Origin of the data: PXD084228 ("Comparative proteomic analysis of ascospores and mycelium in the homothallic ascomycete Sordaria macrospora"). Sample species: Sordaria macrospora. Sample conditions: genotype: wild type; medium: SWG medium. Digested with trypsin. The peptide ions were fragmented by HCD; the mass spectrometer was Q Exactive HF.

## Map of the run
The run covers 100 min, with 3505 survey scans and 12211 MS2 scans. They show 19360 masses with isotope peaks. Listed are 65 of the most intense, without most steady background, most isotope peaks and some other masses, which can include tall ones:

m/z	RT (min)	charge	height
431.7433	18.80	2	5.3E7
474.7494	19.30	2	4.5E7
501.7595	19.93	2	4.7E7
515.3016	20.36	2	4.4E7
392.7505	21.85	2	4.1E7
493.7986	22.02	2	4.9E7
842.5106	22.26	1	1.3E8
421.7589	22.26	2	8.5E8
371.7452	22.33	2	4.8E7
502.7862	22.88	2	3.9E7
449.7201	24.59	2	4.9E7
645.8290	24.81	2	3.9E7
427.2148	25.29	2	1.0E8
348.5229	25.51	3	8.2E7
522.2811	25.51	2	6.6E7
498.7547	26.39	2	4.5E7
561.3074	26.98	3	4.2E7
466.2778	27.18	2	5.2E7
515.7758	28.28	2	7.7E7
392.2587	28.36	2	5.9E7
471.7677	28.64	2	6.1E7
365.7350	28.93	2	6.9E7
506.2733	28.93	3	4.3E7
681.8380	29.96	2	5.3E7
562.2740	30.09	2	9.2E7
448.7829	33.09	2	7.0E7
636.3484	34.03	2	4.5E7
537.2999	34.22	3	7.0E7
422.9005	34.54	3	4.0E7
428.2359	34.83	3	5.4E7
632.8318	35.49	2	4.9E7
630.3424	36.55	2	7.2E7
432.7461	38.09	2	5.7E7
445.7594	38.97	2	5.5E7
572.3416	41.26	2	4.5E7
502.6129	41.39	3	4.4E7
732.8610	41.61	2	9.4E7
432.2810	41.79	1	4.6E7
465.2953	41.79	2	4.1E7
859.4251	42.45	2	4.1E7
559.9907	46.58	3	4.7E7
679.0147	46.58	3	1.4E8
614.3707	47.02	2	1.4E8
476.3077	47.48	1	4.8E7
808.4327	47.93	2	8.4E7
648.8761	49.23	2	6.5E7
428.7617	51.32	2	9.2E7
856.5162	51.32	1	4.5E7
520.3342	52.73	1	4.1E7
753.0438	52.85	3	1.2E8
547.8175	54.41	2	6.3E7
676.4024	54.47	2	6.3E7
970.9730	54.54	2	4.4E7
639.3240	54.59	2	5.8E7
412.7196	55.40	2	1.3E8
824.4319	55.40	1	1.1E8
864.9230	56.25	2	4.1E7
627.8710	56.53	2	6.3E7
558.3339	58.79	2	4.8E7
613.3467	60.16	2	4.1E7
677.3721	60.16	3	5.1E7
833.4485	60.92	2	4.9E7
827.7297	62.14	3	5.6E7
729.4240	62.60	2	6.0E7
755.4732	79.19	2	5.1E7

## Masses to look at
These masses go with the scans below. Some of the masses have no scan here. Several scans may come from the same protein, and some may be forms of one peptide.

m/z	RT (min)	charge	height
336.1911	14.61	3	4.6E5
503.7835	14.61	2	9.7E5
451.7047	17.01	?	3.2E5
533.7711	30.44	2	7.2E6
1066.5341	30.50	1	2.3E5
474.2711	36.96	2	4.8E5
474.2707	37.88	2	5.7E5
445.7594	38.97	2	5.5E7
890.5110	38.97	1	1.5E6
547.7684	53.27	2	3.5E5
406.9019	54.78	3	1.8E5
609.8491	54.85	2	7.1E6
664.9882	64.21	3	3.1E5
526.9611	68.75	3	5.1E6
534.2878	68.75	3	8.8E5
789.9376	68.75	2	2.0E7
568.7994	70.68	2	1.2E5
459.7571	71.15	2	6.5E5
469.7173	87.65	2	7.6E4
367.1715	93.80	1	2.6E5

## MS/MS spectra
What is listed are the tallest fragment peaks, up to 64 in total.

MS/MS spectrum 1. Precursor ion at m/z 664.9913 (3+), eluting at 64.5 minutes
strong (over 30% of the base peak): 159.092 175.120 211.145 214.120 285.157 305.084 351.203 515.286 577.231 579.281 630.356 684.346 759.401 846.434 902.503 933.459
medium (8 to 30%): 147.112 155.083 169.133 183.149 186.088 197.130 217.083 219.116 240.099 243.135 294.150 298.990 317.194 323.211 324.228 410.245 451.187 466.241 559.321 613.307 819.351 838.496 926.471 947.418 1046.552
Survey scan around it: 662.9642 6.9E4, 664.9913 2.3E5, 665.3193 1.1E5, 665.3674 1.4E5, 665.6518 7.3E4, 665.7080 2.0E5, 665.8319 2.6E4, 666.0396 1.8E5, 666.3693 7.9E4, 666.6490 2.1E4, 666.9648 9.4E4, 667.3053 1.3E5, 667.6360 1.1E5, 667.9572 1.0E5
Annotated peaks:
175.12 → y1
219.12 → a2
317.19 → y3
559.32 → y5
577.23 → b5
630.36 → y6
759.40 → y7
819.35 → b7
846.43 → y8
933.46 → y9
947.42 → b8
1046.55 → y10
Likeliest peptide: M[Oxidation]VSNELEQLSSEALEAAR
Estimated confidence: firm, 99%
Protein: Uncharacterized protein (SMACR_05514, A0A8S8ZXK1)

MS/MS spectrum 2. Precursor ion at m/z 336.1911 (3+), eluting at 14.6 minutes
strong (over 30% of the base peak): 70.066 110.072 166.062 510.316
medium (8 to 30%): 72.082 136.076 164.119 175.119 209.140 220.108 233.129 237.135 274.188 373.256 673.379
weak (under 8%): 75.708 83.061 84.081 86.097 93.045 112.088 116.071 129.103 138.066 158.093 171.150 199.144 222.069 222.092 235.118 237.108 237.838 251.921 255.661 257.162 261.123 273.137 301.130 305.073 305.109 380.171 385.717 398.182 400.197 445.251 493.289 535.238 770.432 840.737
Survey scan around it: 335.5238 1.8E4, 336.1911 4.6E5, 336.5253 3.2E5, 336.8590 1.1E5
Annotated peaks:
70.07 → immonium P
72.08 → immonium V
110.07 → immonium H
112.09 → immonium R-NH3
136.08 → immonium Y
158.09 → y1-NH3
171.15 → int. VV-CO
175.12 → y1
199.14 → int. VV
209.14 → a2
233.13 → int. PY-CO
235.12 → int. HP
237.14 → b2
255.66 → y4 2+
257.16 → y2-NH3
261.12 → int. PY
273.14 → int. YH-CO
274.19 → y2
301.13 → int. YH
373.26 → y3
385.72 → y6 2+
398.18 → int. HPY
400.20 → int. YHV
493.29 → y4-NH3
510.32 → y4
535.24 → int. HPYH
673.38 → y5
770.43 → y6
Likeliest peptide: VHPYHVVR
Estimated confidence: firm, 99%
Protein: Uncharacterized protein (SMACR_05514, A0A8S8ZXK1)

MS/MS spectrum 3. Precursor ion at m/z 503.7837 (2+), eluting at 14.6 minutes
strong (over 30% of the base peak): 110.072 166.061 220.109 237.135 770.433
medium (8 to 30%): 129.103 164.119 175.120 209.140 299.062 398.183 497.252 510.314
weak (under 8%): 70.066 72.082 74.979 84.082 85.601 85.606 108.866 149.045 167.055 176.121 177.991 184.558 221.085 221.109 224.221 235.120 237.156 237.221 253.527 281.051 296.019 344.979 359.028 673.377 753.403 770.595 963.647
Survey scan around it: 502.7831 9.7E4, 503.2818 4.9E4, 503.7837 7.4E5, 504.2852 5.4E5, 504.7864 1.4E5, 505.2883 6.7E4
Same neutral mass as scan 2, at another charge and at about the same time. Shared peaks include that scan's b2, y1, y4, y5 and y6.
Annotated peaks:
70.07 → immonium P
72.08 → immonium V
110.07 → immonium H
175.12 → y1
176.12 → y1 M+1
209.14 → a2
235.12 → int. HP
237.14 → b2
398.18 → int. HPY
497.25 → b4
510.31 → y4
673.38 → y5
753.40 → y6-NH3
770.43 → y6
Likeliest peptide: VHPYHVVR
Estimated confidence: firm, 98%
Protein: Uncharacterized protein (SMACR_05514, A0A8S8ZXK1)

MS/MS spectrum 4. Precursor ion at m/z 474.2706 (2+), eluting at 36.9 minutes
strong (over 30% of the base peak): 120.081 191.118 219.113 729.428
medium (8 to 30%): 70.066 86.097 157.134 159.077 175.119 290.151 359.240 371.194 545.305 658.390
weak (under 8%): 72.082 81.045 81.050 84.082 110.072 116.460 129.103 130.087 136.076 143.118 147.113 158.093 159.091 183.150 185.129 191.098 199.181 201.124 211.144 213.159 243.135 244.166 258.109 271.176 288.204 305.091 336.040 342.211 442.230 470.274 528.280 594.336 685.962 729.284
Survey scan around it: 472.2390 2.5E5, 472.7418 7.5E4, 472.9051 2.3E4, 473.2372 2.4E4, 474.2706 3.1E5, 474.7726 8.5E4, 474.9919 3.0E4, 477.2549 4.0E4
Annotated peaks:
86.10 → immonium L/I
120.08 → immonium F
157.13 → int. AL-CO
158.09 → y1-NH3
175.12 → y1
185.13 → int. AL
191.12 → a2
219.11 → b2
258.11 → int. E[Carbamidomethyl]A
271.18 → y2-NH3
288.20 → y2
290.15 → b3
342.21 → y3-NH3
359.24 → y3
371.19 → int. ALE[Carbamidomethyl]
442.23 → int. ALE[Carbamidomethyl]A
528.28 → y4-NH3
545.31 → y4
658.39 → y5
729.43 → y6
Likeliest peptide: AFALE[Carbamidomethyl]ALR
Estimated confidence: good, 90%
Protein: Uncharacterized protein (SMACR_05514, A0A8S8ZXK1)

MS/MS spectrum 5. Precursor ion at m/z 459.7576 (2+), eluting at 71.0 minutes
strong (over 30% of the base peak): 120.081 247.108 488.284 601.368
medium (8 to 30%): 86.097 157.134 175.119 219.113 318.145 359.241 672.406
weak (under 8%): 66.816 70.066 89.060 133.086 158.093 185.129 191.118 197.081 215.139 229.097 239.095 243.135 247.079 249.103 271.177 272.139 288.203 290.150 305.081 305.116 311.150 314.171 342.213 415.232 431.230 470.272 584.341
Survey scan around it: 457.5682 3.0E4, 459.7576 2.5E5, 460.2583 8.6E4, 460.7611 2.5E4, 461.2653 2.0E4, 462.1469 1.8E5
Compared with scan 4, the neutral mass is about 29.03 Da lighter. Shared peaks include that scan's y1, y2 and y3.
Annotated peaks:
86.10 → immonium L/I
120.08 → immonium F
157.13 → int. AL-CO
158.09 → y1-NH3
175.12 → y1
185.13 → int. AL
215.14 → int. LE-CO
219.11 → a2
229.10 → b2-H2O
243.14 → int. LE
247.11 → b2
271.18 → y2-NH3
288.20 → y2
290.15 → a3
314.17 → int. ALE
318.15 → b3
342.21 → y3-NH3
359.24 → y3
431.23 → b4
470.27 → y4-H2O
488.28 → y4
584.34 → y5-NH3
601.37 → y5
672.41 → y6
Likeliest peptide: [Formyl]-AFALEALR
Estimated confidence: good, 90%
Protein: Uncharacterized protein (SMACR_05514, A0A8S8ZXK1)

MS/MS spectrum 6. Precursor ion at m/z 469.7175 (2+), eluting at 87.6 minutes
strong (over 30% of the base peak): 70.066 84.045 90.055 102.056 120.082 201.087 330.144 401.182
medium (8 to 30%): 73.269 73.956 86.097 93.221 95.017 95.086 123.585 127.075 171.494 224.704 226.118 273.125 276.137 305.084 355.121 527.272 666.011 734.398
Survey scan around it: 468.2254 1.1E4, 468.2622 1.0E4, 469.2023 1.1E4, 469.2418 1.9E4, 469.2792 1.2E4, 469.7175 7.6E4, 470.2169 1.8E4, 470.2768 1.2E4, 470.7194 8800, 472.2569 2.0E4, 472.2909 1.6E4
Annotated peaks:
70.07 → immonium P
84.05 → immonium E-H2O
90.06 → y1
102.06 → immonium E
120.08 → immonium F
201.09 → y2-H2O
226.12 → int. PGA
273.13 → b2
276.14 → int. GAF
330.14 → b3
401.18 → b4
Likeliest peptide: [Formyl]-FPGAFATEA
Estimated confidence: good, 90%
Protein: Uncharacterized protein (SMACR_05514, A0A8S8ZXK1)

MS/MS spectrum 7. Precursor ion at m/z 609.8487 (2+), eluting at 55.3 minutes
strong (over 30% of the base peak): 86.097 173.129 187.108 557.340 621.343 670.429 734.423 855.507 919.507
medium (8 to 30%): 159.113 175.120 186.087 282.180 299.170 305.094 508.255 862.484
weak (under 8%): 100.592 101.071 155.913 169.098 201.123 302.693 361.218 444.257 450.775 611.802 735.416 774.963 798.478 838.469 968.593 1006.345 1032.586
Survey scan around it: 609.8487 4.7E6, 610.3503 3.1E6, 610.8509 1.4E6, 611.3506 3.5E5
Annotated peaks:
86.10 → immonium L/I
101.07 → immonium Q
159.11 → a2
169.10 → b2-H2O
173.13 → int. SI-CO
175.12 → y1
186.09 → int. GQ
187.11 → b2
201.12 → int. SI
282.18 → b3-H2O
299.17 → int. IGQ
361.22 → y3
444.26 → y4-CH4SO
508.26 → y4
557.34 → y5-CH4SO
621.34 → y5
670.43 → y6-CH4SO
734.42 → y6
855.51 → y8-CH4SO
862.48 → y7
919.51 → y8
968.59 → y9-CH4SO
1032.59 → y9
Likeliest peptide: VSIGQIIM[Oxidation]SVR
Estimated confidence: firm, 99%
Protein: Uncharacterized protein (SMACR_05514, A0A8S8ZXK1)

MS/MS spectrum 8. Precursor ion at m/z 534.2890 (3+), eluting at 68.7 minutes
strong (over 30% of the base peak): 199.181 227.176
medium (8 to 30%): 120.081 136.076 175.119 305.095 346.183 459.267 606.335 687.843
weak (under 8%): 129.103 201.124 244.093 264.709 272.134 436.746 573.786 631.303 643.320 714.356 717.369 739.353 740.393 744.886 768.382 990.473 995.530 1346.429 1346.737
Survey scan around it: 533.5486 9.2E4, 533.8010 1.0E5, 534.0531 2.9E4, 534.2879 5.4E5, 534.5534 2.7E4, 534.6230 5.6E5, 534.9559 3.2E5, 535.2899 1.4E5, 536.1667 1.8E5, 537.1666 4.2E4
Annotated peaks:
120.08 → immonium F
136.08 → immonium Y
175.12 → y1
199.18 → a2
227.18 → b2
272.13 → y2-NH3
346.18 → y3
459.27 → y4
606.34 → y5
631.30 → y11 2+
687.84 → y12 2+
717.37 → y6-NH3
740.39 → a7
768.38 → b7
995.53 → b9
Likeliest peptide: LLIDGAYVQFLGNR, carrying a sodium ion in place of a proton (+21.982 Da) at an undetermined site
Estimated confidence: good, 90%
Protein: Uncharacterized protein (SMACR_05514, A0A8S8ZXK1)

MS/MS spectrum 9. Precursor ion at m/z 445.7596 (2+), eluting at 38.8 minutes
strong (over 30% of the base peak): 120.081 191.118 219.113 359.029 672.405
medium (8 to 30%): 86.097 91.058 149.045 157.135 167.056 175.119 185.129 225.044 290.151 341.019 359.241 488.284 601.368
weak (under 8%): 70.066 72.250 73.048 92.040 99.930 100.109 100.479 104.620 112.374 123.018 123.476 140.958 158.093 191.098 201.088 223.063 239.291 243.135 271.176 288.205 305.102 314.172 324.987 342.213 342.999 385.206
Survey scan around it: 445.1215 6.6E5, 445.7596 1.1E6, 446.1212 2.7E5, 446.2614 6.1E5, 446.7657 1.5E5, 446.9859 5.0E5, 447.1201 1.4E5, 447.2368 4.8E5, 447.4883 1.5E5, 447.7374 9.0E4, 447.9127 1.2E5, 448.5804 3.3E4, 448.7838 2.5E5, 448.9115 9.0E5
Against scan 4, the neutral mass is about 57.02 Da lighter. The peaks in common include scan 4's b2, b3, y1, y2 and y3. Shifted by that mass: that scan's y4 to 488.28, y5 to 601.37, y6 to 672.41.
Annotated peaks:
86.10 → immonium L/I
120.08 → immonium F
157.14 → int. AL-CO
158.09 → y1-NH3
175.12 → y1
185.13 → int. AL
191.12 → a2
201.09 → int. EA
219.11 → b2
243.14 → int. LE
271.18 → y2-NH3
288.21 → y2
290.15 → b3
314.17 → int. ALE
342.21 → y3-NH3
359.24 → y3
385.21 → int. ALEA
488.28 → y4
601.37 → y5
672.41 → y6
Likeliest peptide: AFALEALR
Estimated confidence: firm, 99%
Protein: Uncharacterized protein (SMACR_05514, A0A8S8ZXK1)

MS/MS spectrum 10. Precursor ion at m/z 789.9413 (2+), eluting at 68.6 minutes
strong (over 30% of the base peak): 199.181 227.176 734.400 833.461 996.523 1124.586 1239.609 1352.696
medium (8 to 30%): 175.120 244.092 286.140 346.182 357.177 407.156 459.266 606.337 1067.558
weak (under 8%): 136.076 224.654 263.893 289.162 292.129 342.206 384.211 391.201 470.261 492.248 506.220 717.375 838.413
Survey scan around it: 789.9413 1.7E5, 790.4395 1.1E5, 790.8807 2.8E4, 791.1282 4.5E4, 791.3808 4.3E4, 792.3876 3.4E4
Relative to scan 8, the neutral mass is about 21.98 Da lighter. Shared peaks include scan 8's b2, y1, y3, y4 and y5.
Annotated peaks:
136.08 → immonium Y
175.12 → y1
199.18 → a2
227.18 → b2
244.09 → int. DGA
286.14 → int. IDG
289.16 → y2
292.13 → int. GAY
346.18 → y3
357.18 → int. IDGA
391.20 → int. YVQ
407.16 → int. DGAY
459.27 → y4
606.34 → y5
717.38 → y6-NH3
734.40 → y6
833.46 → y7
996.52 → y8
1067.56 → y9
1124.59 → y10
1239.61 → y11
1352.70 → y12
Likeliest peptide: LLIDGAYVQFLGNR
Estimated confidence: firm, 99%
Protein: Uncharacterized protein (SMACR_05514, A0A8S8ZXK1)

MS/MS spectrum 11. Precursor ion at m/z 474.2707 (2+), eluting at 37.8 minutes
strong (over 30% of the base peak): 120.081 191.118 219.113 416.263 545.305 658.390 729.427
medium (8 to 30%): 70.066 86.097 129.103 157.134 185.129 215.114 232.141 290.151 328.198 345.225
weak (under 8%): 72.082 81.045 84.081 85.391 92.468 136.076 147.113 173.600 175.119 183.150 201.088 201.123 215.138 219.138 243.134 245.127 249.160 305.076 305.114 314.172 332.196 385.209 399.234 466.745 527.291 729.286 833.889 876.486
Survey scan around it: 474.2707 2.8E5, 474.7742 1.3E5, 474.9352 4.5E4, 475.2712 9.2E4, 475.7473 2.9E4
Annotated peaks: no assignments
Likeliest peptide: unknown

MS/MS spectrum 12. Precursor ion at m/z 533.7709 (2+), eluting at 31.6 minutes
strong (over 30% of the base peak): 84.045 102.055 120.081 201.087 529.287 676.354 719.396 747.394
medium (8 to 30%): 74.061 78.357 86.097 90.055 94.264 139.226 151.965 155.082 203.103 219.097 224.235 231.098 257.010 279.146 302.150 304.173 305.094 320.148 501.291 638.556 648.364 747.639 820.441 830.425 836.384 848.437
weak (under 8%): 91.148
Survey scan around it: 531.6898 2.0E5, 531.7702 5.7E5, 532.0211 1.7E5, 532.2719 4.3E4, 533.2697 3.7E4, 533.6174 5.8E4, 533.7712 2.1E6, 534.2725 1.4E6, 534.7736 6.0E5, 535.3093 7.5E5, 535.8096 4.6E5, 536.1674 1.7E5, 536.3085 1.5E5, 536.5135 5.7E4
Annotated peaks:
74.06 → immonium T
84.05 → immonium E-H2O
90.06 → y1
102.06 → immonium E
120.08 → immonium F
155.08 → int. PG
201.09 → y2-H2O
203.10 → int. TE-CO
219.10 → y2
231.10 → int. TE
302.15 → int. FPG
304.17 → b2
320.15 → y3
501.29 → a5
529.29 → b5
648.36 → a6
676.35 → b6
719.40 → a7
747.39 → b7
820.44 → a8
830.43 → b8-H2O
848.44 → b8
Likeliest peptide: RFPGAFATEA
Estimated confidence: firm, 99%
Protein: Uncharacterized protein (SMACR_05514, A0A8S8ZXK1)

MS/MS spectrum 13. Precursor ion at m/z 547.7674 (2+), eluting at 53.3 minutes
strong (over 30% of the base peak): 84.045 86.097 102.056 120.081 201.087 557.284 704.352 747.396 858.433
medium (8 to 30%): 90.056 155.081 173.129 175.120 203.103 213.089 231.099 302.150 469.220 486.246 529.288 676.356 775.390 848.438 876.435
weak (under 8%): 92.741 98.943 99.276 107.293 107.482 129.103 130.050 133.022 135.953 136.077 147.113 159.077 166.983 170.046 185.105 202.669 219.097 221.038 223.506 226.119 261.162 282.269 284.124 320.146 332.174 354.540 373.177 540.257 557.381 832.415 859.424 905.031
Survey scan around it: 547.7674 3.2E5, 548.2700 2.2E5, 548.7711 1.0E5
Against scan 12, the neutral mass is about 27.99 Da heavier. The peaks in common include that scan's y1, y2 and y3. Shifted by that mass: scan 12's b2 to 332.17, b5 to 557.28, b6 to 704.35, b7 to 775.39, b8 to 876.44.
Annotated peaks:
84.05 → immonium E-H2O
90.06 → y1
102.06 → immonium E
120.08 → immonium F
155.08 → int. PG
185.11 → b1
201.09 → y2-H2O
203.10 → int. TE-CO
213.09 → int. TE-H2O
219.10 → y2
226.12 → int. PGA
231.10 → int. TE
302.15 → int. FPG
320.15 → y3
332.17 → b2
373.18 → y4-H2O
469.22 → b4-NH3
486.25 → b4
529.29 → a5
540.26 → b5-NH3
557.28 → b5
676.36 → a6
704.35 → b6
747.40 → a7
775.39 → b7
848.44 → a8
858.43 → b8-H2O
859.42 → b8-NH3
876.44 → b8
Likeliest peptide: [Formyl]-RFPGAFATEA
Estimated confidence: good, 90%
Protein: Uncharacterized protein (SMACR_05514, A0A8S8ZXK1)

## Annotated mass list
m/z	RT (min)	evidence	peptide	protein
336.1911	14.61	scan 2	VHPYHVVR	Uncharacterized protein (A0A8S8ZXK1)
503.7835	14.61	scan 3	VHPYHVVR	Uncharacterized protein (A0A8S8ZXK1)
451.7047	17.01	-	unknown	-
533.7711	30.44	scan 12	RFPGAFATEA	Uncharacterized protein (A0A8S8ZXK1)
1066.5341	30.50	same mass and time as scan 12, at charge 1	RFPGAFATEA	Uncharacterized protein (A0A8S8ZXK1)
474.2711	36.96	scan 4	AFALE[Carbamidomethyl]ALR	Uncharacterized protein (A0A8S8ZXK1)
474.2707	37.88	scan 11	unknown	-
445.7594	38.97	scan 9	AFALEALR	Uncharacterized protein (A0A8S8ZXK1)
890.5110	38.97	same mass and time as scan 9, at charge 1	AFALEALR	Uncharacterized protein (A0A8S8ZXK1)
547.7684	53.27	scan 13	[Formyl]-RFPGAFATEA	Uncharacterized protein (A0A8S8ZXK1)
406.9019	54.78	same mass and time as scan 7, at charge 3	VSIGQIIM[Oxidation]SVR	Uncharacterized protein (A0A8S8ZXK1)
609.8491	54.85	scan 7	VSIGQIIM[Oxidation]SVR	Uncharacterized protein (A0A8S8ZXK1)
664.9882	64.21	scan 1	M[Oxidation]VSNELEQLSSEALEAAR	Uncharacterized protein (A0A8S8ZXK1)
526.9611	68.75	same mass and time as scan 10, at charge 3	LLIDGAYVQFLGNR	Uncharacterized protein (A0A8S8ZXK1)
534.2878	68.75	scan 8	LLIDGAYVQFLGNR with a sodium ion in place of a proton (+21.982 Da); the site is not settled	Uncharacterized protein (A0A8S8ZXK1)
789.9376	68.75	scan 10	LLIDGAYVQFLGNR	Uncharacterized protein (A0A8S8ZXK1)
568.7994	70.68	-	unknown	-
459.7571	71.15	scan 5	[Formyl]-AFALEALR	Uncharacterized protein (A0A8S8ZXK1)
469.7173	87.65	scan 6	[Formyl]-FPGAFATEA	Uncharacterized protein (A0A8S8ZXK1)
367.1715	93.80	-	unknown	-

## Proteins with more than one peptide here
- Scans 1, 2, 3, 4, 5, 6, 7, 8, 9, 10, 12 and 13: 7 peptides of Uncharacterized protein (SMACR_05514, A0A8S8ZXK1). These scans cover residues 52-69, 91-98, 129-139, 146-153, 190-203 and 212-221 of its 221 residues.